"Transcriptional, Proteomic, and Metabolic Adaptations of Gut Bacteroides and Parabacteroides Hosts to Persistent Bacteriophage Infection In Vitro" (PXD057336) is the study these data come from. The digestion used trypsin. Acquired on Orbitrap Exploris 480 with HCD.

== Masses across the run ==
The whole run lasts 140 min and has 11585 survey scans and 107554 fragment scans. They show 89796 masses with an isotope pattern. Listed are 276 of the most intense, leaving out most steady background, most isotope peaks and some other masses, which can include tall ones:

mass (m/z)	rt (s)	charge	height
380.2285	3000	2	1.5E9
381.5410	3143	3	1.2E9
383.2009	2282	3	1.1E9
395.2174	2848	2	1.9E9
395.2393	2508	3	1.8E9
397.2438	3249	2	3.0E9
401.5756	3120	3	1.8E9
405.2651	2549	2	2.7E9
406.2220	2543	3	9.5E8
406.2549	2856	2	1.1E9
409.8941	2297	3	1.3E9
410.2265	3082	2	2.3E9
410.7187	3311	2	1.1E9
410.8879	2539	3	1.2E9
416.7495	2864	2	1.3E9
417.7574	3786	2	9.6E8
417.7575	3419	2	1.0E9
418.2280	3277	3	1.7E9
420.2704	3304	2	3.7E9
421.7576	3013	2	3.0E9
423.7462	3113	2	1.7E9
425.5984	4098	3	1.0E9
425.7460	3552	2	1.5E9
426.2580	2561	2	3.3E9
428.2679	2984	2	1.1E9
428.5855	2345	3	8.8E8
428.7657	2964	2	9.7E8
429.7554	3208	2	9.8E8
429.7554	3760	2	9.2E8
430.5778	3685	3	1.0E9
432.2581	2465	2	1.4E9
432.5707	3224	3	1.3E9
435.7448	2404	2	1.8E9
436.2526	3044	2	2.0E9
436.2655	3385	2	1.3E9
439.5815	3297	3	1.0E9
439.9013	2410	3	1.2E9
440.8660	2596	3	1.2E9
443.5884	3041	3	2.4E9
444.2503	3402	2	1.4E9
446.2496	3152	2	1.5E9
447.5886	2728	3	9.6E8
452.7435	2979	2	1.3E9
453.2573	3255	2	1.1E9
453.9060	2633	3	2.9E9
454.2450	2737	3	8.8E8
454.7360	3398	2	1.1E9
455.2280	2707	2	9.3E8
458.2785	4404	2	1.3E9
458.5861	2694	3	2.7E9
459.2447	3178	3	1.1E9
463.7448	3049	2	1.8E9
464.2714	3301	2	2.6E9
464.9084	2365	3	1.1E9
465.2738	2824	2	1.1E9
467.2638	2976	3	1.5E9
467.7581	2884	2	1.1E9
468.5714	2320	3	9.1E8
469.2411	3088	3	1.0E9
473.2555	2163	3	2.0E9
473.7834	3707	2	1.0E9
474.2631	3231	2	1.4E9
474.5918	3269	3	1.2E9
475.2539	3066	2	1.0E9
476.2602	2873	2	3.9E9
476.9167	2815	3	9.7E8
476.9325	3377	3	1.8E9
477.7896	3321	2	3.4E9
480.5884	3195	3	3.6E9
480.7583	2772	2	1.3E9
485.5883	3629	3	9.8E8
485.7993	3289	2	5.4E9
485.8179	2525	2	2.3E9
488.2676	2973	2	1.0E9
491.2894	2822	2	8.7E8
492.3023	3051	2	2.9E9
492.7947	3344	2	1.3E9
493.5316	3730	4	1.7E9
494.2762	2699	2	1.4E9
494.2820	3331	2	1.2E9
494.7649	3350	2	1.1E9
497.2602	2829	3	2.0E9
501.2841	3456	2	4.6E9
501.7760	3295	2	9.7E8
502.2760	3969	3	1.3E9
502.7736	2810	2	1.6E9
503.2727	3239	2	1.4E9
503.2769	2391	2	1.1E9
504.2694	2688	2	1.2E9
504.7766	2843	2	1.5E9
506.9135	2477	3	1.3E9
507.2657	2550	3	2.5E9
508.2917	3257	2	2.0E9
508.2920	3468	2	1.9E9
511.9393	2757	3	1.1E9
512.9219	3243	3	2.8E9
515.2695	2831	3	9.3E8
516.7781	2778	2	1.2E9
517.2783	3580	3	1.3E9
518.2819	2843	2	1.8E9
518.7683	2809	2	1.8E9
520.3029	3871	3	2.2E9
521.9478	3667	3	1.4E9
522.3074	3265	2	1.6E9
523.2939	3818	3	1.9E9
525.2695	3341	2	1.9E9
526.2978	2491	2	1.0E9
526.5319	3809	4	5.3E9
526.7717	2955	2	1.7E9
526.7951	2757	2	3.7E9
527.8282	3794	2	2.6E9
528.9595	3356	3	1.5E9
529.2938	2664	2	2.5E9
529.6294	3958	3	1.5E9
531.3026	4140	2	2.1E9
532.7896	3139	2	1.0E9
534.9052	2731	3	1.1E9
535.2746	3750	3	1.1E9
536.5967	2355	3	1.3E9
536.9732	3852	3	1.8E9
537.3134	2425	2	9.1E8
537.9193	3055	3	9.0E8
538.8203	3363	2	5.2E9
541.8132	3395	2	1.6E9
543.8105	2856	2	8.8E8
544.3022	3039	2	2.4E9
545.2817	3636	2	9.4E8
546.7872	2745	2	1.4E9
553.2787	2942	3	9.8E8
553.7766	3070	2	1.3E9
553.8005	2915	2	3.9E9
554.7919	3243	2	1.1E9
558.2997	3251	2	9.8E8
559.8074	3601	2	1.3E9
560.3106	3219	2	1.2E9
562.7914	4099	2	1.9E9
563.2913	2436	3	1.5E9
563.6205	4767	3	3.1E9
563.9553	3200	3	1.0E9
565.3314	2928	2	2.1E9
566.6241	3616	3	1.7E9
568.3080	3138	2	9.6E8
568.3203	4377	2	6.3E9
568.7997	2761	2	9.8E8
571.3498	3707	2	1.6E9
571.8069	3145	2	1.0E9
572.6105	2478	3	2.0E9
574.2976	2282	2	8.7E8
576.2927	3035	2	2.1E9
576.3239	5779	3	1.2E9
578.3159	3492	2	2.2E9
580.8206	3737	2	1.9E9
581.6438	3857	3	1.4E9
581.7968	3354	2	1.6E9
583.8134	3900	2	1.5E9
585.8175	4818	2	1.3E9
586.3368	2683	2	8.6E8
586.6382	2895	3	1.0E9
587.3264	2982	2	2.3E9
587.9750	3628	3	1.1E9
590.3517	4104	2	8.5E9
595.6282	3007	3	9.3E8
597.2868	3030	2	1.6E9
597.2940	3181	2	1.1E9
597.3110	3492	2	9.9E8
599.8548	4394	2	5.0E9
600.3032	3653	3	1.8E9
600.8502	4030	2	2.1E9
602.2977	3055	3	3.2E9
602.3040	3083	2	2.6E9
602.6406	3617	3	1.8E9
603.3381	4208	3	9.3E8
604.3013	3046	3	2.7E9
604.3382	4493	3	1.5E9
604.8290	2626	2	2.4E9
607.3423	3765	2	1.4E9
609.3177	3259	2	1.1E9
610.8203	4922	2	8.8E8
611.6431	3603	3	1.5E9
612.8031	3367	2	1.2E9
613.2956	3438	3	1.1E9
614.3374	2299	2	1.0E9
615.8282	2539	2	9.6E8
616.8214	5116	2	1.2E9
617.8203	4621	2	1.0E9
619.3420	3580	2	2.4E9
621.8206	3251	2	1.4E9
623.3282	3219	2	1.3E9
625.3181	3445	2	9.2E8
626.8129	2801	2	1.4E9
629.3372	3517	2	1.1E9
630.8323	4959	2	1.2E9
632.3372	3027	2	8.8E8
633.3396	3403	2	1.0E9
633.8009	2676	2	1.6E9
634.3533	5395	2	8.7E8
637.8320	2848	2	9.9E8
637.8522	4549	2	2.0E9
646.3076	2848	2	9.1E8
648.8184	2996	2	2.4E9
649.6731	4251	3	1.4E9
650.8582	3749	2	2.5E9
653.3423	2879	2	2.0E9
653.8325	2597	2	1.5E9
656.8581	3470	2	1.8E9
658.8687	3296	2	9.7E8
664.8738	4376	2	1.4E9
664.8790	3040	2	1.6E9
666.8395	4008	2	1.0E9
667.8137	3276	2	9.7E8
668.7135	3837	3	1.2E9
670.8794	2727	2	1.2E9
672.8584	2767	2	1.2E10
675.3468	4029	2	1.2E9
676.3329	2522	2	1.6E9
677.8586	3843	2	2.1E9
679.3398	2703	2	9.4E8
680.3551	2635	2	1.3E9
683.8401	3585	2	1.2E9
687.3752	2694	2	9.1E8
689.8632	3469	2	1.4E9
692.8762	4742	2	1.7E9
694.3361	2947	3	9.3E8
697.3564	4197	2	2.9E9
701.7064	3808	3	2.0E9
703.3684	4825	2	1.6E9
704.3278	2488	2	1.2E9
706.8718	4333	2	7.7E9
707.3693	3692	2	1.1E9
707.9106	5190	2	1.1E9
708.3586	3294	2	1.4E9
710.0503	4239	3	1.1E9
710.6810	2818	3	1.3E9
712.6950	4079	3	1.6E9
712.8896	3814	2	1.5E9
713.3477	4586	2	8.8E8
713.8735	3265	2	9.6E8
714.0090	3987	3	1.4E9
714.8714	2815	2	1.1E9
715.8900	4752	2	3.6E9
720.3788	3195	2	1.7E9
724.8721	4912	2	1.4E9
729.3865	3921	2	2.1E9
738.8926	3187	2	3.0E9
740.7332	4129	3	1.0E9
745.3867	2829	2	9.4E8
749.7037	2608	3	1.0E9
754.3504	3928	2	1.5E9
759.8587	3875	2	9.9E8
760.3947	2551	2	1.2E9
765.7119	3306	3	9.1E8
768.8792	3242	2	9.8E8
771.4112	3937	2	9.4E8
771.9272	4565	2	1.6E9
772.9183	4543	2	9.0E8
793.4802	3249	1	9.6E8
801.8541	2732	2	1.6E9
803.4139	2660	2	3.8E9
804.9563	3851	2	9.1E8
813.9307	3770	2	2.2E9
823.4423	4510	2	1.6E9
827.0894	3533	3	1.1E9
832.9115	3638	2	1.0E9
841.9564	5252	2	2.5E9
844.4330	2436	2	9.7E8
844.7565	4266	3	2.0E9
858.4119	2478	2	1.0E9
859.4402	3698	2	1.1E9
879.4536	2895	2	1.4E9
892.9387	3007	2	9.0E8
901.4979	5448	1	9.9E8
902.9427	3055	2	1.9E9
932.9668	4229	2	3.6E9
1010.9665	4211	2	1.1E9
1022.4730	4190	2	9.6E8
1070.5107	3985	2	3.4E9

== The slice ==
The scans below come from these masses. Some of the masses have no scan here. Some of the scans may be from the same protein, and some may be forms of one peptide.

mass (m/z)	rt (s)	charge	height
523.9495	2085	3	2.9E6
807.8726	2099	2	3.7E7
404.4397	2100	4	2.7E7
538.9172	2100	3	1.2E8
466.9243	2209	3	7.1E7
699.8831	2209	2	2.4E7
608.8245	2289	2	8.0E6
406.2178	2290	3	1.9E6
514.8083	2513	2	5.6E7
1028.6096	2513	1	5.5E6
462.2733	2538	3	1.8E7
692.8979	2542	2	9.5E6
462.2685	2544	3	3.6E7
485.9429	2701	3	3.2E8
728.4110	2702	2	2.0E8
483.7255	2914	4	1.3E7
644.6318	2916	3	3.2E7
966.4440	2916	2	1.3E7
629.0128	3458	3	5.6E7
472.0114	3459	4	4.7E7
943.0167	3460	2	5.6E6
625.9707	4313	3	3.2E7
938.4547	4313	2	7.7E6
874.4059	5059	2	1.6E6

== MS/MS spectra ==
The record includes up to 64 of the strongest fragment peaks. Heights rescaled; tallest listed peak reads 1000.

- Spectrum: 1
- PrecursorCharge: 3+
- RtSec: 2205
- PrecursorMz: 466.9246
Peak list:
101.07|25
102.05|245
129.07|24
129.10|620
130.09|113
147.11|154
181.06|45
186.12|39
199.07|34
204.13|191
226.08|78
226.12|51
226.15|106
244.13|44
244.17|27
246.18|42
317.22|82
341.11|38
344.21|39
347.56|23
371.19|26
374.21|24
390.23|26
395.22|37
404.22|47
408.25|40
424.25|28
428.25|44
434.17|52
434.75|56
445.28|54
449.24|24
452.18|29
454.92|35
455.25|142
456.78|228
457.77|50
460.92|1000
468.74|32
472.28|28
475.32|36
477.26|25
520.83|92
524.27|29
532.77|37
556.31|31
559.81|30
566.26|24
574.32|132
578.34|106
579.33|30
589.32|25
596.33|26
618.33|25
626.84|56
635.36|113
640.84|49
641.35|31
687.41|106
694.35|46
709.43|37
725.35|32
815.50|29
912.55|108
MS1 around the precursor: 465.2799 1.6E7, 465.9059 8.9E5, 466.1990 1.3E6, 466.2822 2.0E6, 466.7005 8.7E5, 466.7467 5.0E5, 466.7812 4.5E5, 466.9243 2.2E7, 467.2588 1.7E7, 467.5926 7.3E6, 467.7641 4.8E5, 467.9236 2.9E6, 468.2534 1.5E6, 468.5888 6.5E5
Peak annotations: y1 at 147.11, y2 at 204.13, y3 at 317.22, y4 at 445.28, y5 at 574.32, y6 at 687.41, y6++ at 344.21, y7 at 815.50, y7++ at 408.25, y8 at 912.55, y8++ at 456.78, y9++ at 520.83, y9+++ at 347.56, y10++ at 578.34, y11++ at 635.36, y1-H2O at 129.10, y1-NH3 at 130.09, y2-H2O at 186.12, y4-NH3 at 428.25, y5-H2O at 556.31, b2-H2O at 226.08, b3-H2O at 341.11, b5-H2O at 566.26, b6-H2O at 694.35, b7-H2O++ at 404.22, b8-H2O++ at 468.74, b9-H2O++ at 532.77, b10-H2O++ at 589.32, a1 at 102.05, prec-H2O+++ at 460.92, KP internal at 226.15, DK internal at 244.13, LEQ internal at 371.19, immonium Q at 101.07
Match: ENDKPKLEQIGK
Probability correct: 99%
Protein: Chaperone protein ClpB (clpB, A0A3E4KXN7, Bacteroides intestinalis)

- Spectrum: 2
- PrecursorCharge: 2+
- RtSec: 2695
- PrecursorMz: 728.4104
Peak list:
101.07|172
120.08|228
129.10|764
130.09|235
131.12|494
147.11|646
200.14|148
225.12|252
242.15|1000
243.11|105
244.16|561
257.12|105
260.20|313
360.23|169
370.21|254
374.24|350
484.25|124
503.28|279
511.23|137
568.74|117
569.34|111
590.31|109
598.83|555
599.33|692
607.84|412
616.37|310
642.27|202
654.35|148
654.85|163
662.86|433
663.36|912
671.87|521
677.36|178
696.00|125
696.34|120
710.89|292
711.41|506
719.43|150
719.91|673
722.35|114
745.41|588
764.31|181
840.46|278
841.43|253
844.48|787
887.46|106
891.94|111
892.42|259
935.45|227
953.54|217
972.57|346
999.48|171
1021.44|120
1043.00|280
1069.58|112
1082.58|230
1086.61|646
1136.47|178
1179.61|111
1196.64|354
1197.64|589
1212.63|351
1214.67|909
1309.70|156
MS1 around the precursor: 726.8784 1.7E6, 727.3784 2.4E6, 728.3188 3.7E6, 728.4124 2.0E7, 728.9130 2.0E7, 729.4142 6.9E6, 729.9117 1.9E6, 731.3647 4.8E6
Peak annotations: y1 at 147.11, y2 at 260.20, y3 at 374.24, y4 at 503.28, y5 at 616.37, y6 at 745.41, y7 at 844.48, y8 at 972.57, y9 at 1086.61, y10 at 1214.67, y10++ at 607.84, y11++ at 671.87, b2 at 242.15, b3 at 370.21, b4 at 484.25, b6 at 711.41, b7 at 840.46, b8 at 953.54, b9 at 1082.58, b11 at 1309.70, y1-H2O at 129.10, y1-NH3 at 130.09, y9-NH3 at 1069.58, y10-NH3 at 1197.64, y10-NH3++ at 599.33, y11-H2O++ at 662.86, y11-NH3++ at 663.36, b2-NH3 at 225.12, b10-NH3++ at 590.31, QN internal at 243.11, QQ internal at 257.12, immonium Q at 101.07
Match: IQQNKVEIENLK
Probability correct: 99%
Protein: Chaperone protein ClpB (clpB, A0A3E4KXN7, Bacteroides intestinalis)

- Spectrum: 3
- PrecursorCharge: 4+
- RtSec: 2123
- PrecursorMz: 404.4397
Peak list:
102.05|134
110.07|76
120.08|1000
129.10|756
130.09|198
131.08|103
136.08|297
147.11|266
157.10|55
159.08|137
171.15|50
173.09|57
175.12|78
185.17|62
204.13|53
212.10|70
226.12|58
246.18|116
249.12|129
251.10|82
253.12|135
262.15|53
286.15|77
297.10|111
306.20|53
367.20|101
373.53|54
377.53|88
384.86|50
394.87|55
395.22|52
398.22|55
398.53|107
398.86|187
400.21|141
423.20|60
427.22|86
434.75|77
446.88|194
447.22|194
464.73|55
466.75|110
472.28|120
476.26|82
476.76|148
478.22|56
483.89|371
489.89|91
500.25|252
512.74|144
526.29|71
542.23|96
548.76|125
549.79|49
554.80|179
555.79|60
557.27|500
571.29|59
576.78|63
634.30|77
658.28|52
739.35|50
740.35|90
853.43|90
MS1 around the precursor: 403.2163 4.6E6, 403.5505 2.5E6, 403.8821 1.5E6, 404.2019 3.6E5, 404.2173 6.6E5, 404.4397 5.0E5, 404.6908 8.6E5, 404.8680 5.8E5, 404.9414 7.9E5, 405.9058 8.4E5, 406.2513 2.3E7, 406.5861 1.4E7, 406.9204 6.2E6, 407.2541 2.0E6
Peak annotations: y1 at 147.11, y2 at 204.13, y3 at 367.20, y9++ at 512.74, y10++ at 576.78, y10+++ at 384.86, y11++ at 634.30, y11+++ at 423.20, y12+++ at 446.88, y13+++ at 489.89, y1-H2O at 129.10, y1-NH3 at 130.09, a2 at 249.12, immonium E at 102.05, immonium F at 120.08, immonium Y at 136.08, y12+++ 13C at 447.22
Match: FEADKAEREGDYGK
Probability correct: 99%
Protein: Chaperone protein ClpB (clpB, A0A3E4KXN7, Bacteroides intestinalis)

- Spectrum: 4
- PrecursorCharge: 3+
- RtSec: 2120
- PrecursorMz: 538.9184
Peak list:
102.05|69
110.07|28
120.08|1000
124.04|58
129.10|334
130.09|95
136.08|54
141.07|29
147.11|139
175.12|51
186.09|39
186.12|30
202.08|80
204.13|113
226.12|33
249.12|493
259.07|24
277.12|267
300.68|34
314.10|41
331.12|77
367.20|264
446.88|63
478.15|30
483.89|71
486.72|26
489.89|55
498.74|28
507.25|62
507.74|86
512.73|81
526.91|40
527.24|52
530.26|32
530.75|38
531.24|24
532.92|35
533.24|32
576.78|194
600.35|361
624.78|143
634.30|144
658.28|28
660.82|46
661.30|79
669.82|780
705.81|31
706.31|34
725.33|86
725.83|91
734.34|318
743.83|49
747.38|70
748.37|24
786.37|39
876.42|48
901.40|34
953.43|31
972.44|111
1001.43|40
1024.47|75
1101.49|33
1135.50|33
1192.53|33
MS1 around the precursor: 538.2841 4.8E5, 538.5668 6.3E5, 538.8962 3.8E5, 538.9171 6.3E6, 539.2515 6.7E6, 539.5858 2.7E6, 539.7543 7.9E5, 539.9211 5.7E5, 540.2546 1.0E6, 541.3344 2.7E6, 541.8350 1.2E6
The same neutral mass as scan 3, in a different charge state and at about the same time. Recurring here: scan 3's y1, y2, y3, y9++, y10++, y11++, y12+++ and y13+++.
Peak annotations: y1 at 147.11, y2 at 204.13, y3 at 367.20, y8 at 953.43, y9 at 1024.47, y9++ at 512.73, y10++ at 576.78, y11++ at 634.30, y12++ at 669.82, y12+++ at 446.88, y13++ at 734.34, y13+++ at 489.89, b2 at 277.12, b11++ at 624.78, b12++ at 706.31, y1-H2O at 129.10, y1-NH3 at 130.09, y2-H2O at 186.12, y12-H2O++ at 660.82, y12-NH3++ at 661.30, y13-H2O++ at 725.33, y13-NH3++ at 725.83, a2 at 249.12, prec-H2O+++ at 532.92, prec-NH3+++ at 533.24, immonium E at 102.05, immonium F at 120.08, immonium Y at 136.08
Match: FEADKAEREGDYGK
Probability correct: 99%
Protein: Chaperone protein ClpB (clpB, A0A3E4KXN7, Bacteroides intestinalis)

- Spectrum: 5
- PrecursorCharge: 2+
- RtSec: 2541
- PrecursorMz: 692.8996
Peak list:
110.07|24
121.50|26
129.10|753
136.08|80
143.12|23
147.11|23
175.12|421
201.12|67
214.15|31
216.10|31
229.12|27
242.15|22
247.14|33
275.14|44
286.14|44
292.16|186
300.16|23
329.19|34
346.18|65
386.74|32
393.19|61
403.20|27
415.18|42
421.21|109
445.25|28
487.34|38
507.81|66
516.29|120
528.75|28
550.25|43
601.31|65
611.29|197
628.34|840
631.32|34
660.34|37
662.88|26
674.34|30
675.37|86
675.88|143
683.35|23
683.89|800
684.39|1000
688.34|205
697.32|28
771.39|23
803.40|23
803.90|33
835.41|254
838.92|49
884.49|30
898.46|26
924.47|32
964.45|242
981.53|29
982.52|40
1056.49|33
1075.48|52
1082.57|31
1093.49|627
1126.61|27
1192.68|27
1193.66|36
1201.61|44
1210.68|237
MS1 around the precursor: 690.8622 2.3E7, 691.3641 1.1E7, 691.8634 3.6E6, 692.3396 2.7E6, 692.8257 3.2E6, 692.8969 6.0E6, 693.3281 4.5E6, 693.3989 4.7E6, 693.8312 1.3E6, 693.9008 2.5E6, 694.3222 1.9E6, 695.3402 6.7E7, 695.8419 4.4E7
Peak annotations: y1 at 175.12, y4 at 487.34, y6++ at 386.74, y8++ at 507.81, b2 at 242.15, b7 at 898.46, b10 at 1210.68, y7-NH3 at 884.49, a2 at 214.15, prec-H2O++ at 683.89, prec-NH3++ at 684.39
Match: QLEIEREAIKR
Probability correct: 99%
Protein: Chaperone protein ClpB (clpB, A0A3E4KXN7, Bacteroides intestinalis)
Another precursor seems to contribute: YKEEFGDAVGNR (2+), giving b2 at 292.16, y3 at 346.18, b3 at 421.21, y4 at 445.25, y5 at 516.29, b4 at 550.25, y6 at 631.32, y7 at 688.34, b5 at 697.32, y8 at 835.41, y9 at 964.45, y10 at 1093.49

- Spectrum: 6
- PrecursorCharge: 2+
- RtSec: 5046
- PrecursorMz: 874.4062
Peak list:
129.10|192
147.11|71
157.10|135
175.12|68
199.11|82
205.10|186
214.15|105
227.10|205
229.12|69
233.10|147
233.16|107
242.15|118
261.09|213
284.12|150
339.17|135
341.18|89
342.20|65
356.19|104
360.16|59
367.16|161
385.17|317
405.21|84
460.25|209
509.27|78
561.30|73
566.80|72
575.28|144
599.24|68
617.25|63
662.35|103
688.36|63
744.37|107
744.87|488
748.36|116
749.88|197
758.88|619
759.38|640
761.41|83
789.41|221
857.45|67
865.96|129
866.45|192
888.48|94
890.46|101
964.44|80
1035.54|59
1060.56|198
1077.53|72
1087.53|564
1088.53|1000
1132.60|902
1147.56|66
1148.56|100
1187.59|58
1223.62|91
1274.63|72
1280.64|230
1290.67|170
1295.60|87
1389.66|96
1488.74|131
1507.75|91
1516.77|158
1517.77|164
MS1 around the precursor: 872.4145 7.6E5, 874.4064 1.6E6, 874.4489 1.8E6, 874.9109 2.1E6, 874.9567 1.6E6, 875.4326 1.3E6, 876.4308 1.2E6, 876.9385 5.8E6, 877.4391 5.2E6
Peak annotations: y1 at 175.12, y9 at 1087.53, b2 at 261.09, b3 at 360.16, a2 at 233.10
Match: MEVDSVPEELDEISR
Probability correct: 90%
Protein: Chaperone protein ClpB (clpB, A0A3E4KXN7, Bacteroides intestinalis)
Another precursor seems to contribute: TMPEGTPFVTLDGVER (2+), giving y4 at 460.25, y5 at 575.28, y6 at 688.36, y7 at 789.41, y8 at 888.48, y9 at 1035.54, y10 at 1132.60, y12 at 1290.67, y14 at 1516.77

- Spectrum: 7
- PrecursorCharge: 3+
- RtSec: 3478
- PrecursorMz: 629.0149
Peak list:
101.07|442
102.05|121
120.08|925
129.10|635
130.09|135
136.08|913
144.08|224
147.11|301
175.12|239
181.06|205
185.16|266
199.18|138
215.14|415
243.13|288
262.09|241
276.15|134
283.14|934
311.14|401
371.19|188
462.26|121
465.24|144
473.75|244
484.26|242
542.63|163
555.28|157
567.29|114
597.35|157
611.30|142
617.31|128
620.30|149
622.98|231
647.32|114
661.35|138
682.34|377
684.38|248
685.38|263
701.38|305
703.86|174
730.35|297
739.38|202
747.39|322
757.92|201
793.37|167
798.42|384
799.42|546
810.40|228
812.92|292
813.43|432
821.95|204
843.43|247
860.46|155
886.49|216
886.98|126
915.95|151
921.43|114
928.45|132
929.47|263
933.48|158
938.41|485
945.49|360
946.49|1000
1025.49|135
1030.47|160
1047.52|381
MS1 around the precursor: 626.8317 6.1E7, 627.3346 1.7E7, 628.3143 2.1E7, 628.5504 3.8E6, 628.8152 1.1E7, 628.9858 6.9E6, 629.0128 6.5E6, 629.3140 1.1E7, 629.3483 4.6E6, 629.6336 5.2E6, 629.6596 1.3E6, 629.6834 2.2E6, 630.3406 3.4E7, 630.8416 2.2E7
Peak annotations: y1 at 147.11, y2 at 276.15, y5 at 661.35, y12++ at 701.38, y13++ at 757.92, y14++ at 821.95, b2 at 243.13, b3 at 371.19, b7 at 798.42, y1-H2O at 129.10, y1-NH3 at 130.09, y14-NH3++ at 813.43, a2 at 215.14, immonium Q at 101.07, immonium E at 102.05
Match: LEQIGKELAELKEQEK
Probability correct: 90%
Protein: Chaperone protein ClpB (clpB, A0A3E4KXN7, Bacteroides intestinalis)

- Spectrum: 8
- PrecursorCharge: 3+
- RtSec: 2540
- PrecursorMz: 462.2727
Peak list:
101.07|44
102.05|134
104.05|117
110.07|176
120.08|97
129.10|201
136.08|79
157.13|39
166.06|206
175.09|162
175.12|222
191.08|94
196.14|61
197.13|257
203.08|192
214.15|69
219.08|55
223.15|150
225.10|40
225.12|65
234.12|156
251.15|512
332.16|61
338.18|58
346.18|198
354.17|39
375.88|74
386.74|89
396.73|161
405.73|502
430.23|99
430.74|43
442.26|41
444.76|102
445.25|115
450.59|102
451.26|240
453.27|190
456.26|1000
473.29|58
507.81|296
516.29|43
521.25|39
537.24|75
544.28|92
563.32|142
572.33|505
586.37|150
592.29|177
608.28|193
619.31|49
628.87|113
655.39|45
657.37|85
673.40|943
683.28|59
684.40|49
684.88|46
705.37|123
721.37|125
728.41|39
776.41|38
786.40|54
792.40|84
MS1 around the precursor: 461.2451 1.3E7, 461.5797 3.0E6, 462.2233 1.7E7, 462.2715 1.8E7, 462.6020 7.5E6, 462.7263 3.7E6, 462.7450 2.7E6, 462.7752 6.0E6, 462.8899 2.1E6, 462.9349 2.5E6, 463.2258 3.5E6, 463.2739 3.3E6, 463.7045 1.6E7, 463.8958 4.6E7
The same neutral mass as scan 5, at another charge and at about the same time. The peaks in common include that scan's y1, y6++ and y8++.
Peak annotations: y1 at 175.12, y6++ at 386.74, y7++ at 451.26, y8++ at 507.81, y9++ at 572.33, y10++ at 628.87, y7-H2O++ at 442.26, y9-H2O++ at 563.32, b2-NH3 at 225.12, b3-NH3 at 354.17, a1 at 101.07, a2 at 214.15, prec-H2O+++ at 456.26, immonium E at 102.05
Match: QLEIEREAIKR
Probability correct: 90%
Protein: Chaperone protein ClpB (clpB, A0A3E4KXN7, Bacteroides intestinalis)
Another precursor seems to contribute: M[+15.9949]AIANTMR (2+), giving b2 at 219.08, b3 at 332.16, y4 at 521.25, y5 at 592.29, y6 at 705.37, y7 at 776.41

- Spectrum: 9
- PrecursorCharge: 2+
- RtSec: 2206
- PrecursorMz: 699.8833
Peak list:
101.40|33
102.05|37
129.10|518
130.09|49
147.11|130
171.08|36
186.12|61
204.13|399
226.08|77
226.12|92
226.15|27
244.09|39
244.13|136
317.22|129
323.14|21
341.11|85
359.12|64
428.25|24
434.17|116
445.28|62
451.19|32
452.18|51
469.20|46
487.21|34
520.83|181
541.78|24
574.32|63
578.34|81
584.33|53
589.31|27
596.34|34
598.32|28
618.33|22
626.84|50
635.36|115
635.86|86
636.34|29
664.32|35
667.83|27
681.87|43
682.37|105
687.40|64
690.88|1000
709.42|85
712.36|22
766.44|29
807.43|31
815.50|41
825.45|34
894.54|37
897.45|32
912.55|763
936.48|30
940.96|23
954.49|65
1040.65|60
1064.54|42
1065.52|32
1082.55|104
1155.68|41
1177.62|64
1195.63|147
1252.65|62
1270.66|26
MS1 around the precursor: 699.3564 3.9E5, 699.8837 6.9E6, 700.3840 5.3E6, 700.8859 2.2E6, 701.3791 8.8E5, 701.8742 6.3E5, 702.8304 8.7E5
Same neutral mass as scan 1, at another charge and at about the same time. Recurring here: that scan's y4, y5, y6, y7, y8, y9++, y10++ and y11++.
Peak annotations: y1 at 147.11, y2 at 204.13, y3 at 317.22, y4 at 445.28, y5 at 574.32, y6 at 687.40, y7 at 815.50, y8 at 912.55, y9 at 1040.65, y9++ at 520.83, y10 at 1155.68, y10++ at 578.34, y11++ at 635.36, b2 at 244.09, b3 at 359.12, b4 at 487.21, b6 at 712.36, b7 at 825.45, b8 at 954.49, b9 at 1082.55, b9++ at 541.78, b10 at 1195.63, b10++ at 598.32, b11 at 1252.65, y1-H2O at 129.10, y1-NH3 at 130.09, y2-H2O at 186.12, y4-NH3 at 428.25, y8-H2O at 894.54, b2-H2O at 226.08, b3-H2O at 341.11, b4-H2O at 469.20, b7-H2O at 807.43, b8-H2O at 936.48, b9-H2O at 1064.54, b9-NH3 at 1065.52, b10-H2O at 1177.62, b10-H2O++ at 589.31, a1 at 102.05, prec-H2O++ at 690.88, KP internal at 226.15, DK internal at 244.13, PKLEQ internal at 596.34, PKLEQI internal at 709.42
Match: ENDKPKLEQIGK
Probability correct: 99%
Protein: Chaperone protein ClpB (clpB, A0A3E4KXN7, Bacteroides intestinalis)

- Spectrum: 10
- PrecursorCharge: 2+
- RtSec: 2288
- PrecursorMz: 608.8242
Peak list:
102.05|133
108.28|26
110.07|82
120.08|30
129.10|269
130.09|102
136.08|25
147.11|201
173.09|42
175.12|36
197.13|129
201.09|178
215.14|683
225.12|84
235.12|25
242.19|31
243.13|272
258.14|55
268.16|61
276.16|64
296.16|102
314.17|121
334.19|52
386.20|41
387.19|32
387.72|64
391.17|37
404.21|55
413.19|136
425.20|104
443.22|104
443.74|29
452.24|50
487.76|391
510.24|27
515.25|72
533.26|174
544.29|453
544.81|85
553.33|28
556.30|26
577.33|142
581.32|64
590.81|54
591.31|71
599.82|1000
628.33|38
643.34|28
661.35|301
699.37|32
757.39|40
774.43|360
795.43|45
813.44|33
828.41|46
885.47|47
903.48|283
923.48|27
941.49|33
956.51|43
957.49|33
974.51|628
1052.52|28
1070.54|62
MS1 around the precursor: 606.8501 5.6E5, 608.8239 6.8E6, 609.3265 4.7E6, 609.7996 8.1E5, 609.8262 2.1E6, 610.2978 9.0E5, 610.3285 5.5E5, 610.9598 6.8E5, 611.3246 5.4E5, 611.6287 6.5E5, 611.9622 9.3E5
Against scan 7, this peptide measures about 668.39 Da lighter. Shared peaks include scan 7's y1, y2 and y5. Moved by the same mass, divided by the ion's charge: scan 7's y14++ to 487.76 (y8++ here).
Peak annotations: y1 at 147.11, y2 at 276.16, y3 at 404.21, y4 at 533.26, y5 at 661.35, y6 at 774.43, y6++ at 387.72, y7 at 903.48, y7++ at 452.24, y8 at 974.51, y8++ at 487.76, b2 at 243.13, b3 at 314.17, b5 at 556.30, b7 at 813.44, b8 at 941.49, b9 at 1070.54, y1-H2O at 129.10, y1-NH3 at 130.09, y2-H2O at 258.14, y3-H2O at 386.20, y4-H2O at 515.25, y5-H2O at 643.34, y7-H2O at 885.47, y8-H2O at 956.51, y8-NH3 at 957.49, b2-H2O at 225.12, b3-H2O at 296.16, b4-H2O at 425.20, b6-NH3++ at 334.19, b7-H2O at 795.43, b8-H2O at 923.48, b9-H2O at 1052.52, a1 at 102.05, a2 at 215.14, prec-H2O++ at 599.82, AE-CO internal at 173.09, AE internal at 201.09, LK internal at 242.19
Match: ELAELKEQEK
Probability correct: 99%
Protein: Chaperone protein ClpB (clpB, A0A3E4KXN7, Bacteroides intestinalis)

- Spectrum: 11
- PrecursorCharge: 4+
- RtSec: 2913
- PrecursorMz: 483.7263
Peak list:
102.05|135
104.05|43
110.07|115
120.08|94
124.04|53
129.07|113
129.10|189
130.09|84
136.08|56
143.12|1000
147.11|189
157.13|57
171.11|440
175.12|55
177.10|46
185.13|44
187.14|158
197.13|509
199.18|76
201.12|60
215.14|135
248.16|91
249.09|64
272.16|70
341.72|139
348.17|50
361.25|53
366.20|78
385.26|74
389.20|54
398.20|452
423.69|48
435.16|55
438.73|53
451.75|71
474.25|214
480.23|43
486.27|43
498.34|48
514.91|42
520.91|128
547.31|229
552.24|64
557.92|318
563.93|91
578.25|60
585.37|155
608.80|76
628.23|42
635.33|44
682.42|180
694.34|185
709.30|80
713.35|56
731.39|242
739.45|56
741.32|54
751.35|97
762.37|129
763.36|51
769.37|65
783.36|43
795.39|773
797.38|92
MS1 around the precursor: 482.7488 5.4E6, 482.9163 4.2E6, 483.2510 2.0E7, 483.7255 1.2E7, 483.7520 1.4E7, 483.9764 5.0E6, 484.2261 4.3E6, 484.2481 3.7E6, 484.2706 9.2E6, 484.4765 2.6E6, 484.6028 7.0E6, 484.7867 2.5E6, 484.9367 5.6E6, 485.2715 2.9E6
Peak annotations: y1 at 147.11, y5 at 578.25, y6 at 709.30, y7++ at 423.69, y8++ at 480.23, y10++ at 608.80, y13+++ at 520.91, y14+++ at 563.93, y1-H2O at 129.10, y1-NH3 at 130.09, a1 at 102.05, a2 at 215.14, immonium M at 104.05, immonium H at 110.07
Match: EIEDTQKELHMMQGDK
Probability correct: 90%
Protein: Chaperone protein ClpB (clpB, A0A3E4KXN7, Bacteroides intestinalis)
Another precursor seems to contribute: AVTM[+15.9949]ADITK (2+), giving b2 at 171.11, y2 at 248.16, y3 at 361.25, y5 at 547.31, y6 at 694.34, y7 at 795.39

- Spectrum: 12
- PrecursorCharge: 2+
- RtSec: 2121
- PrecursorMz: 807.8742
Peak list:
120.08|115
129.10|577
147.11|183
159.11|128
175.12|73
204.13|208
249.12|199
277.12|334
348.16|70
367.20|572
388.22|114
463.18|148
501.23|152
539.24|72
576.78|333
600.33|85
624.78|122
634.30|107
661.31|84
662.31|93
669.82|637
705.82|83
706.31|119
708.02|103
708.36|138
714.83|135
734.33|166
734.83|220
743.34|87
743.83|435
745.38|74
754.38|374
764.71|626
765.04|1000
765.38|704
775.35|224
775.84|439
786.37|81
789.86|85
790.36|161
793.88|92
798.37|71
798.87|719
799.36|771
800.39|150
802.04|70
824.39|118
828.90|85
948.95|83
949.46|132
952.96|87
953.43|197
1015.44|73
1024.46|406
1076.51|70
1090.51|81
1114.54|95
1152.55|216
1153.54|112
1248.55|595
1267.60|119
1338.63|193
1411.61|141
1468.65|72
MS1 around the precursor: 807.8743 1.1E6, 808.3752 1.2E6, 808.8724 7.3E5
The same neutral mass as scan 4, in a different charge state and at about the same time. The peaks in common include scan 4's y2, y3, y8, y9, y10++, y11++, y12++ and y13++.
Peak annotations: y1 at 147.11, y2 at 204.13, y3 at 367.20, y5 at 539.24, y7 at 824.39, y8 at 953.43, y9 at 1024.46, y10 at 1152.55, y10++ at 576.78, y11 at 1267.60, y11++ at 634.30, y12 at 1338.63, y12++ at 669.82, y13++ at 734.33, b2 at 277.12, b3 at 348.16, b4 at 463.18, b6 at 662.31, b9 at 1076.51, b11 at 1248.55, b11++ at 624.78, b12 at 1411.61, b12++ at 706.31, b13 at 1468.65, b13++ at 734.83, y1-H2O at 129.10, y12-NH3++ at 661.31, a2 at 249.12, prec-H2O++ at 798.87, prec-NH3++ at 799.36, immonium F at 120.08
Match: FEADKAEREGDYGK
Probability correct: 99%
Protein: Chaperone protein ClpB (clpB, A0A3E4KXN7, Bacteroides intestinalis)

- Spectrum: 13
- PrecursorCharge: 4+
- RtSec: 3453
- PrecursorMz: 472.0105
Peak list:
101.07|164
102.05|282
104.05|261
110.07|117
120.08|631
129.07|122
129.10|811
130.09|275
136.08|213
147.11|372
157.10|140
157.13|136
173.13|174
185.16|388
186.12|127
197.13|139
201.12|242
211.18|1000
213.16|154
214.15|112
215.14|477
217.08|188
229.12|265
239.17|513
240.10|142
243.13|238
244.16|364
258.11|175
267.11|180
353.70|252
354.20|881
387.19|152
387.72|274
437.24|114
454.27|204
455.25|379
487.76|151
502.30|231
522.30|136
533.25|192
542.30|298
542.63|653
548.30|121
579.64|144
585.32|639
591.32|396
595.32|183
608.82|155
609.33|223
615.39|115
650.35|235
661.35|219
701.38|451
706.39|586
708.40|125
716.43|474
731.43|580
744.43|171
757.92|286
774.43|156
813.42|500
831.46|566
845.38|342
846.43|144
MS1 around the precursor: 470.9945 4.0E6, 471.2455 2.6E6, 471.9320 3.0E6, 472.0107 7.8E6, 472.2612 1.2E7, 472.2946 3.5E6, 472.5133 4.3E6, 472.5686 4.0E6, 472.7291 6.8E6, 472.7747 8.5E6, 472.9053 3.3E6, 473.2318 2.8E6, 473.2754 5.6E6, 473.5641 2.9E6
The same neutral mass as scan 7, in a different charge state and at about the same time. The peaks in common include that scan's b2, y1, y5, y12++ and y13++.
Peak annotations: y1 at 147.11, y4 at 533.25, y5 at 661.35, y6 at 774.43, y6++ at 387.72, y8++ at 487.76, y10++ at 608.82, y12++ at 701.38, y13++ at 757.92, y14+++ at 548.30, y15+++ at 591.32, b2 at 243.13, y1-H2O at 129.10, y1-NH3 at 130.09, y3-NH3 at 387.19, a2 at 215.14, immonium Q at 101.07, immonium E at 102.05
Match: LEQIGKELAELKEQEK
Probability correct: 99%
Protein: Chaperone protein ClpB (clpB, A0A3E4KXN7, Bacteroides intestinalis)
Another precursor seems to contribute: TTALHAIPSYAIR (3+), giving y4 at 522.30, b6 at 595.32, y5 at 609.33, y6 at 706.39, b7 at 708.40

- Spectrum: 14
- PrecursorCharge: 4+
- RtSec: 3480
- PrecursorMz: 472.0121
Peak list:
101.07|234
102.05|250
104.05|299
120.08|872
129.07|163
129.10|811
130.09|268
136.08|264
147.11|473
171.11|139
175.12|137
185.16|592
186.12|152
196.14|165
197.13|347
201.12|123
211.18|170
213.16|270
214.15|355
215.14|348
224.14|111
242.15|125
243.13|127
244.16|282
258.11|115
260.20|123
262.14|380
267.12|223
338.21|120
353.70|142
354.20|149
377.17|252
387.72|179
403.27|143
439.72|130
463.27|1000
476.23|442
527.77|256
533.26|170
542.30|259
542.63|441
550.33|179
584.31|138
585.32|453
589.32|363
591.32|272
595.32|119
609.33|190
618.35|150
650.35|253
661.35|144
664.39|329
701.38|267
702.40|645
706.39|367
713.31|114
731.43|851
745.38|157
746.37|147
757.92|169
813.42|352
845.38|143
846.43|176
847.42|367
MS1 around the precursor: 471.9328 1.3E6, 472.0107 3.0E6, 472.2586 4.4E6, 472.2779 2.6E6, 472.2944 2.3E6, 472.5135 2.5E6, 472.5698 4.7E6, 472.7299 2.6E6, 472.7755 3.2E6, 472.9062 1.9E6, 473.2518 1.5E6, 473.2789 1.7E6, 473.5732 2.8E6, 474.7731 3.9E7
The same neutral mass as scan 7, at another charge and at about the same time. Shared peaks include scan 7's b2, y1, y5, y12++ and y13++.
Peak annotations: y1 at 147.11, y4 at 533.26, y5 at 661.35, y6++ at 387.72, y12++ at 701.38, y13++ at 757.92, y15+++ at 591.32, b2 at 243.13, y1-H2O at 129.10, y1-NH3 at 130.09, a2 at 215.14, immonium Q at 101.07, immonium E at 102.05
Match: LEQIGKELAELKEQEK
Probability correct: 90%
Protein: Chaperone protein ClpB (clpB, A0A3E4KXN7, Bacteroides intestinalis)
Another precursor seems to contribute: QILLVDDK (2+), giving b2 at 242.15, y2 at 262.14, y3 at 377.17, y4 at 476.23, y5 at 589.32, y6 at 702.40

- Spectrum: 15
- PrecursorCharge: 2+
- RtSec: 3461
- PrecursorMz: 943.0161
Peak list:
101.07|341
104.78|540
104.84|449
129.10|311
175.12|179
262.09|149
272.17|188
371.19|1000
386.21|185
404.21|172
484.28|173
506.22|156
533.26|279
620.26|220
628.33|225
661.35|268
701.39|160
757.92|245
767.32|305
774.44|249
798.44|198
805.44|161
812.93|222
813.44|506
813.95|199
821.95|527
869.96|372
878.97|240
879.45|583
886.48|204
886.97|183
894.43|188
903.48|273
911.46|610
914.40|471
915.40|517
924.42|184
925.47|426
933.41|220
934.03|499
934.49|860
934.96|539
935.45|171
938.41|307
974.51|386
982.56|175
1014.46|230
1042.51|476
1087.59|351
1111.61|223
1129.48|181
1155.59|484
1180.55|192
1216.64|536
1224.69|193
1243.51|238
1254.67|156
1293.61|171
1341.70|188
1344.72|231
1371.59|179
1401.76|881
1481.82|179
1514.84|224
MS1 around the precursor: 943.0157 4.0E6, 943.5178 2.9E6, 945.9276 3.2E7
Same neutral mass as scan 14, in a different charge state and at about the same time. The peaks in common include scan 14's y4, y5, y12++ and y13++.
Peak annotations: y3 at 404.21, y4 at 533.26, y5 at 661.35, y6 at 774.44, y7 at 903.48, y8 at 974.51, y9 at 1087.59, y10 at 1216.64, y12 at 1401.76, y12++ at 701.39, y13 at 1514.84, y13++ at 757.92, y14++ at 821.95, y15++ at 886.48, b3 at 371.19, b4 at 484.28, b7 at 798.44, b9 at 982.56, b10 at 1111.61, b11 at 1224.69, b13 at 1481.82, b14++ at 805.44, b15++ at 869.96, y1-H2O at 129.10, y14-NH3++ at 813.44, immonium Q at 101.07
Match: LEQIGKELAELKEQEK
Probability correct: 99%
Protein: Chaperone protein ClpB (clpB, A0A3E4KXN7, Bacteroides intestinalis)

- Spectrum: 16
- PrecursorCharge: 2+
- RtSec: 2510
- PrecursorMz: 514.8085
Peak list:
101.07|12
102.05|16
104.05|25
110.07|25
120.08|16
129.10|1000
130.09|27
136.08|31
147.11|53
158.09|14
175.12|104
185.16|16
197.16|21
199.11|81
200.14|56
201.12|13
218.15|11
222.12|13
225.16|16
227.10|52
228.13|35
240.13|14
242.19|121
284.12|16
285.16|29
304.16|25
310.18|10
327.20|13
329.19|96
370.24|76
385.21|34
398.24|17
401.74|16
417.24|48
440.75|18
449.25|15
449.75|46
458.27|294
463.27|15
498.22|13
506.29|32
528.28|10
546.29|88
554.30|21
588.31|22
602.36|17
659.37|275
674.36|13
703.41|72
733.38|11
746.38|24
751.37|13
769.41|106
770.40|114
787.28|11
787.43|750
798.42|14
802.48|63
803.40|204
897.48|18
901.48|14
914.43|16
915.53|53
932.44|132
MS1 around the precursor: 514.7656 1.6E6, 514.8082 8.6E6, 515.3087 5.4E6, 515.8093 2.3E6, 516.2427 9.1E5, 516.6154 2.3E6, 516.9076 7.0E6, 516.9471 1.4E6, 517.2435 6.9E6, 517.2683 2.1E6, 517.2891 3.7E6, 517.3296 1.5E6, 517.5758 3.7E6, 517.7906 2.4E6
Peak annotations: y1 at 175.12, y2 at 304.16, y3 at 417.24, y4 at 546.29, y5 at 659.37, y6 at 787.43, y7 at 915.53, y7++ at 458.27, b2 at 242.19, b3 at 370.24, y1-NH3 at 158.09, y4-H2O at 528.28, y6-NH3 at 770.40, y6-H2O++ at 385.21, y7-NH3++ at 449.75, b2-NH3 at 225.16, prec-NH3++ at 506.29, immonium Q at 101.07, immonium E at 102.05
Match: IKQLEIER
Probability correct: 99%
Protein: Chaperone protein ClpB (clpB, A0A3E4KXN7, Bacteroides intestinalis)

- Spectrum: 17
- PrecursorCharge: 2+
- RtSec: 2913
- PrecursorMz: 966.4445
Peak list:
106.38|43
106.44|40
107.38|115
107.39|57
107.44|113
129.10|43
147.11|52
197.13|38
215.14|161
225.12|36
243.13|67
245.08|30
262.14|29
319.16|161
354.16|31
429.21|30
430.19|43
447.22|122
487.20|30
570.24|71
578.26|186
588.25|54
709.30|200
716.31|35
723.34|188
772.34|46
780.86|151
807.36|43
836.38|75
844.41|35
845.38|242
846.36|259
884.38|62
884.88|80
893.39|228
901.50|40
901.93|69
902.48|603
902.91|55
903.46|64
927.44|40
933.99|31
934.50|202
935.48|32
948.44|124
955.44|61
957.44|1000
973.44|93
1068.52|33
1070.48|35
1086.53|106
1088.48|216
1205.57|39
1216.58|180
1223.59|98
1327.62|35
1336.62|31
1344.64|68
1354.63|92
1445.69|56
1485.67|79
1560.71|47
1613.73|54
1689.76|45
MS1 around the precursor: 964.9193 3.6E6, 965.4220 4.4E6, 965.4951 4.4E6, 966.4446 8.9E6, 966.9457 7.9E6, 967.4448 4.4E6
The same neutral mass as scan 11, at another charge and at about the same time. Recurring here: scan 11's y1, y5 and y6.
Peak annotations: y1 at 147.11, y2 at 262.14, y3 at 319.16, y4 at 447.22, y5 at 578.26, y6 at 709.30, y7 at 846.36, y9 at 1088.48, y10 at 1216.58, y11 at 1344.64, y12 at 1445.69, y12++ at 723.34, y13 at 1560.71, y13++ at 780.86, y14 at 1689.76, y14++ at 845.38, y15++ at 901.93, b2 at 243.13, b5 at 588.25, b6 at 716.31, b7 at 844.41, b8 at 973.44, b9 at 1086.53, b10 at 1223.59, b11 at 1354.63, b12 at 1485.67, b13 at 1613.73, b13++ at 807.36, b15++ at 893.39, y1-H2O at 129.10, y4-H2O at 429.21, y4-NH3 at 430.19, y9-H2O at 1070.48, y11-NH3 at 1327.62, y13-NH3++ at 772.34, y14-H2O++ at 836.38, b2-H2O at 225.12, b3-H2O at 354.16, b5-H2O at 570.24, b8-H2O at 955.44, b9-H2O at 1068.52, b10-H2O at 1205.57, b11-H2O at 1336.62, b15-H2O++ at 884.38, b15-NH3++ at 884.88, a2 at 215.14, prec-H2O++ at 957.44, ED internal at 245.08
Match: EIEDTQKELHMMQGDK
Probability correct: 99%
Protein: Chaperone protein ClpB (clpB, A0A3E4KXN7, Bacteroides intestinalis)

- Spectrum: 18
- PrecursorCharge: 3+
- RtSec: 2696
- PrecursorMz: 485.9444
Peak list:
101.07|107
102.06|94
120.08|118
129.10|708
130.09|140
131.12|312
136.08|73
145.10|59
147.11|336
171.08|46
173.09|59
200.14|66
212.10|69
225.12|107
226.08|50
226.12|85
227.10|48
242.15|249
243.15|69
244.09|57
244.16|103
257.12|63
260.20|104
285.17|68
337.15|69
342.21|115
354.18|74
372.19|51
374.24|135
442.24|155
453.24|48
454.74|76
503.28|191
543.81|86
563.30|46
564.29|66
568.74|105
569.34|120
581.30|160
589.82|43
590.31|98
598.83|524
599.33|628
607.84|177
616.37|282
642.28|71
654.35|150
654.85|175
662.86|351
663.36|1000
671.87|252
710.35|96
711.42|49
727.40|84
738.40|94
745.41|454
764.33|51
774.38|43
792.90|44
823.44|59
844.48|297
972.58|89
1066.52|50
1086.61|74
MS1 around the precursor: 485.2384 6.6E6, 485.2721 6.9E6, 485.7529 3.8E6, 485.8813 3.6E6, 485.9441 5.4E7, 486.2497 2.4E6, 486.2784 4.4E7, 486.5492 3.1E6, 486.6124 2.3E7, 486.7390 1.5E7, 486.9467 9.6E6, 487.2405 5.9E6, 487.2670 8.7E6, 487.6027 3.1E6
The same neutral mass as scan 2, in a different charge state and at about the same time. Shared peaks include scan 2's y4, y5, y6, y7, y8, y9, y10++ and y11++.
Peak annotations: y1 at 147.11, y2 at 260.20, y3 at 374.24, y4 at 503.28, y5 at 616.37, y6 at 745.41, y7 at 844.48, y8 at 972.58, y9 at 1086.61, y9++ at 543.81, y10++ at 607.84, y11++ at 671.87, b2 at 242.15, b6 at 711.42, y1-H2O at 129.10, y1-NH3 at 130.09, y6-H2O at 727.40, y10-H2O++ at 598.83, y11-H2O++ at 662.86, y11-NH3++ at 663.36, b2-NH3 at 225.12, b7-NH3 at 823.44, a3 at 342.21, EN-H2O internal at 226.08, NK internal at 243.15, EN internal at 244.09, QQ internal at 257.12, immonium Q at 101.07, immonium E at 102.06
Match: IQQNKVEIENLK
Probability correct: 99%
Protein: Chaperone protein ClpB (clpB, A0A3E4KXN7, Bacteroides intestinalis)

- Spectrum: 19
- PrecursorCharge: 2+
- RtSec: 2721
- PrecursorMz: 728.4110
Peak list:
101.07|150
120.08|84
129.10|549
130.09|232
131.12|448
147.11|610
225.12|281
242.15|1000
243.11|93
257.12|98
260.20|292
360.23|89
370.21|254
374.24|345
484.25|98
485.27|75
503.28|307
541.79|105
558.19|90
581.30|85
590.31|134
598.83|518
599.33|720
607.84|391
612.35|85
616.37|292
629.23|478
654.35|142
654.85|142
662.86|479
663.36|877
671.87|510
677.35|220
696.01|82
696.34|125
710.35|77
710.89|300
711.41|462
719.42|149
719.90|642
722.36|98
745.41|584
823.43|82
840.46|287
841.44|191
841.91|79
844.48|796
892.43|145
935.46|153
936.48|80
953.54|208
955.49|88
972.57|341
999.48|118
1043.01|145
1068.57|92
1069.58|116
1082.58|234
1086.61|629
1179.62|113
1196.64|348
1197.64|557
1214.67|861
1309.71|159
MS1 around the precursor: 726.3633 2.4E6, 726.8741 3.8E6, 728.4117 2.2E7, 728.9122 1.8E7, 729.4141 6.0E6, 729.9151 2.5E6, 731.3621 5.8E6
The same precursor as scan 2 and at about the same time. Recurring here: that scan's y5, y6, y7, y8, y9, y10, y10++ and y11++.
Peak annotations: y1 at 147.11, y2 at 260.20, y3 at 374.24, y4 at 503.28, y5 at 616.37, y6 at 745.41, y7 at 844.48, y8 at 972.57, y9 at 1086.61, y10 at 1214.67, y10++ at 607.84, y11++ at 671.87, b2 at 242.15, b3 at 370.21, b4 at 484.25, b5 at 612.35, b7 at 840.46, b8 at 953.54, b9 at 1082.58, b9++ at 541.79, b10 at 1196.64, b11 at 1309.71, y1-H2O at 129.10, y1-NH3 at 130.09, y4-H2O at 485.27, y9-NH3 at 1069.58, y10-NH3 at 1197.64, y10-NH3++ at 599.33, y11-H2O++ at 662.86, y11-NH3++ at 663.36, b2-NH3 at 225.12, b7-NH3 at 823.43, b10-NH3++ at 590.31, prec-NH3++ at 719.90, QN internal at 243.11, QQ internal at 257.12, immonium Q at 101.07
Match: IQQNKVEIENLK
Probability correct: 99%
Protein: Chaperone protein ClpB (clpB, A0A3E4KXN7, Bacteroides intestinalis)

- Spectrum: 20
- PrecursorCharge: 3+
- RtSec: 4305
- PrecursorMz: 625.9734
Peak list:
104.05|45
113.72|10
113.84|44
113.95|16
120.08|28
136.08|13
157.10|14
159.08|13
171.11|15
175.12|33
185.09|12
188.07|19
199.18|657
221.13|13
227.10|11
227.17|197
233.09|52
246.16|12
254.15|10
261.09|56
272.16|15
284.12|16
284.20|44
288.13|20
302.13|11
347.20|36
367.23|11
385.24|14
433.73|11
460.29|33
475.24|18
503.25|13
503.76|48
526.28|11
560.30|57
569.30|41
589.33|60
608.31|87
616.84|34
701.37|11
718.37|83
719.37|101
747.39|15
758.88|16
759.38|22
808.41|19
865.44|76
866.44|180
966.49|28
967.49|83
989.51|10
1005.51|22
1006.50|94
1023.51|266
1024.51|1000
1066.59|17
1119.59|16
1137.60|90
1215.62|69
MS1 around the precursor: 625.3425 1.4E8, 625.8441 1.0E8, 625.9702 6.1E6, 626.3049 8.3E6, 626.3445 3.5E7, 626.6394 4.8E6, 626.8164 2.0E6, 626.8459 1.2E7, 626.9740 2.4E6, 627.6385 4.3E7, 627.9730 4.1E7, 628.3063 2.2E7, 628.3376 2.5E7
Peak annotations: y6 at 747.39, y8 at 989.51, y10 at 1215.62, y10++ at 608.31, y12++ at 701.37, y13++ at 758.88, y14++ at 808.41, b2 at 261.09, a2 at 233.09, immonium M at 104.05, y13++ 13C at 759.38
Match: MEVDSVPEELDEISRK
Probability correct: 90%
Protein: Chaperone protein ClpB (clpB, A0A3E4KXN7, Bacteroides intestinalis)
Another precursor seems to contribute: IIGTFEEITAR (2+), giving y1 at 175.12, b2 at 227.17, y2 at 246.16, b3 at 284.20, y3 at 347.20, b4 at 385.24, y4 at 460.29, y5 at 589.33, y6 at 718.37, y7 at 865.44, y8 at 966.49, y9 at 1023.51

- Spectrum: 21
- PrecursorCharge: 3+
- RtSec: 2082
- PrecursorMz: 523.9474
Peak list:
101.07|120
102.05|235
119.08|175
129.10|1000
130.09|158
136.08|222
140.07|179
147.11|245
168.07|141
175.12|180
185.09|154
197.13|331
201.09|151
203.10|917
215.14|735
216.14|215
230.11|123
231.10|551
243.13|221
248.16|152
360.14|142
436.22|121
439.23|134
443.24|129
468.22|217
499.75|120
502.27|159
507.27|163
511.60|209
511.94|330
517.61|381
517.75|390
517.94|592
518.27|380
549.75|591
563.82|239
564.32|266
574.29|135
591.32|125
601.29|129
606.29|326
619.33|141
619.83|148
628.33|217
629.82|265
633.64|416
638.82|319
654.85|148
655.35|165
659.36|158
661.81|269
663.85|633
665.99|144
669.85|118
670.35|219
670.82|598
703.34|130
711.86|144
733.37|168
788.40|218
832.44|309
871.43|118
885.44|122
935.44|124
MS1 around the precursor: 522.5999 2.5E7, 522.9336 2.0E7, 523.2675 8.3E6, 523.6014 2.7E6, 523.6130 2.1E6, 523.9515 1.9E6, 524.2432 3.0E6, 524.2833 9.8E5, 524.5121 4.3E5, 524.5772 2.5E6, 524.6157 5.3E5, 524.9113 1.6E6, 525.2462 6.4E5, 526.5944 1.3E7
Peak annotations: y1 at 147.11, y7 at 885.44, y8++ at 507.27, y9++ at 563.82, y10++ at 628.33, y11++ at 663.85, b2 at 243.13, b12++ at 711.86, y1-H2O at 129.10, y1-NH3 at 130.09, y10-H2O++ at 619.33, y10-NH3++ at 619.83, y11-H2O++ at 654.85, y11-NH3++ at 655.35, b10-NH3++ at 591.32, b12-NH3++ at 703.34, a1 at 102.05, a2 at 215.14, prec-H2O+++ at 517.61, prec-NH3+++ at 517.94, immonium Q at 101.07, y9++ 13C at 564.32
Match: ELAELKEQEKSHK selected as M+1
Probability correct: 99%
Protein: Chaperone protein ClpB (clpB, A0A3E4KXN7, Bacteroides intestinalis)

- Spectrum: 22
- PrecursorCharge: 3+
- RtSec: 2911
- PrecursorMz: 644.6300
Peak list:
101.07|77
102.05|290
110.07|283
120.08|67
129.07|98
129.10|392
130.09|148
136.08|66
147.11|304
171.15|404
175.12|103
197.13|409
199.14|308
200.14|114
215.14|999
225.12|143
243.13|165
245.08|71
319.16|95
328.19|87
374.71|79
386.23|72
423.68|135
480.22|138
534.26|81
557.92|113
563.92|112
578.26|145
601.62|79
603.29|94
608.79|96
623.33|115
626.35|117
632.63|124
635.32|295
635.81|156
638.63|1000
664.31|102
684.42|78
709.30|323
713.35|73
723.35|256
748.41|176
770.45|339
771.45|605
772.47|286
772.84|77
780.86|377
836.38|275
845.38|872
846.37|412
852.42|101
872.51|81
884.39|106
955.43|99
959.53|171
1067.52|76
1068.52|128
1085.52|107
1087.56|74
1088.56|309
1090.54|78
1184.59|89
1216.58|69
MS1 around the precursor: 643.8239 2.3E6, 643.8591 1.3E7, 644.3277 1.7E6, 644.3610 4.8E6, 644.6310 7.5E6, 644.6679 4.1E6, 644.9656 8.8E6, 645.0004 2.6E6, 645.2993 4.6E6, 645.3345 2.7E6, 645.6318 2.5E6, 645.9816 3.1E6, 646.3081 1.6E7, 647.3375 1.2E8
The same neutral mass as scan 17, in a different charge state and at about the same time. Recurring here: that scan's y1, y3, y5, y6, y10, y12++, y13++ and y14++.
Peak annotations: y1 at 147.11, y3 at 319.16, y5 at 578.26, y6 at 709.30, y7++ at 423.68, y8++ at 480.22, y10 at 1216.58, y10++ at 608.79, y12++ at 723.35, y13++ at 780.86, y14++ at 845.38, y14+++ at 563.92, y15+++ at 601.62, b2 at 243.13, y1-H2O at 129.10, y1-NH3 at 130.09, y11-NH3++ at 664.31, y14-H2O++ at 836.38, b2-H2O at 225.12, b8-H2O at 955.43, b9-H2O at 1068.52, b10-H2O++ at 603.29, b15-H2O++ at 884.39, a1 at 102.05, a2 at 215.14, prec-H2O+++ at 638.63, ED internal at 245.08, immonium Q at 101.07, immonium H at 110.07
Match: EIEDTQKELHMMQGDK
Probability correct: 99%
Protein: Chaperone protein ClpB (clpB, A0A3E4KXN7, Bacteroides intestinalis)

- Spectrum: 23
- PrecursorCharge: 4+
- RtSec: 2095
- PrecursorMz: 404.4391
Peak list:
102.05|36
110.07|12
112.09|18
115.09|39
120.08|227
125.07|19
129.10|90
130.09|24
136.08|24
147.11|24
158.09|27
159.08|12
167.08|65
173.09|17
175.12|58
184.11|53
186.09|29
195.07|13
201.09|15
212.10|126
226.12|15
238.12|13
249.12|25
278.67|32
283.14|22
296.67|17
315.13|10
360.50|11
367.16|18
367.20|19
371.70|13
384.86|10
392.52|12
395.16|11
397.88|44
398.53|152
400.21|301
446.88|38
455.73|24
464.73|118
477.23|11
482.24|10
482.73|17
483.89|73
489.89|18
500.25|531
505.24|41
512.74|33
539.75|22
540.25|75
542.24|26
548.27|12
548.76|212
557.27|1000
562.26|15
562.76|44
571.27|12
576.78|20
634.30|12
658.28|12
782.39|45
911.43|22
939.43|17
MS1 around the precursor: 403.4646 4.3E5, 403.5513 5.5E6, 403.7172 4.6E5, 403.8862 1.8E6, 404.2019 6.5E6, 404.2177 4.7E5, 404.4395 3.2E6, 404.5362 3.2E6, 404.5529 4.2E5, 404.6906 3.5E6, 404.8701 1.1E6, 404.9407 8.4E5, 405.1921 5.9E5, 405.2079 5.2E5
Same precursor as scan 3 and at about the same time. Shared peaks include scan 3's y1, y3, y9++, y10++, y10+++, y11++, y12+++ and y13+++.
Peak annotations: y1 at 147.11, y3 at 367.20, y9++ at 512.74, y10++ at 576.78, y10+++ at 384.86, y11++ at 634.30, y12+++ at 446.88, y13+++ at 489.89, y1-H2O at 129.10, y1-NH3 at 130.09, a2 at 249.12, immonium E at 102.05, immonium R-NH3 at 112.09, immonium F at 120.08, immonium Y at 136.08
Match: FEADKAEREGDYGK
Probability correct: 90%
Protein: Chaperone protein ClpB (clpB, A0A3E4KXN7, Bacteroides intestinalis)

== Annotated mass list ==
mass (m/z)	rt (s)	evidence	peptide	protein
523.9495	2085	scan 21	ELAELKEQEKSHK selected as M+1	clpB
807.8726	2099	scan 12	FEADKAEREGDYGK	clpB
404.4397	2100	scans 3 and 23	FEADKAEREGDYGK	clpB
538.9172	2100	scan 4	FEADKAEREGDYGK	clpB
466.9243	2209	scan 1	ENDKPKLEQIGK	clpB
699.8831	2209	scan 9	ENDKPKLEQIGK	clpB
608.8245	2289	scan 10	ELAELKEQEK	clpB
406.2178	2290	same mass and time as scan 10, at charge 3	ELAELKEQEK	clpB
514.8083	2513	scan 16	IKQLEIER	clpB
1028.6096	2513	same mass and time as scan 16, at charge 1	IKQLEIER	clpB
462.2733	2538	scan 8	QLEIEREAIKR	clpB
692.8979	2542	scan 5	QLEIEREAIKR	clpB
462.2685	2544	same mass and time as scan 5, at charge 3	QLEIEREAIKR	clpB
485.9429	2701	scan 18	IQQNKVEIENLK	clpB
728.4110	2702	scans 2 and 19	IQQNKVEIENLK	clpB
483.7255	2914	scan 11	EIEDTQKELHMMQGDK	clpB
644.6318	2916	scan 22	EIEDTQKELHMMQGDK	clpB
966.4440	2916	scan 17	EIEDTQKELHMMQGDK	clpB
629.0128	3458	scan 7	LEQIGKELAELKEQEK	clpB
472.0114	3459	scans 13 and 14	LEQIGKELAELKEQEK	clpB
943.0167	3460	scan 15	LEQIGKELAELKEQEK	clpB
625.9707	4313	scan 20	MEVDSVPEELDEISRK	clpB
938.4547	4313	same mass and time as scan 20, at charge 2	MEVDSVPEELDEISRK	clpB
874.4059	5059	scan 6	MEVDSVPEELDEISR	clpB

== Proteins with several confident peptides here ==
- Scans 1, 2, 3, 4, 5, 6, 7, 8, 9, 10, 11, 12, 13, 14, 15, 16, 17, 18, 19, 20, 21, 22 and 23: 11 peptides of Chaperone protein ClpB (clpB, A0A3E4KXN7, Bacteroides intestinalis). These scans cover residues 401-454, 467-492 and 507-522 of its 862 residues.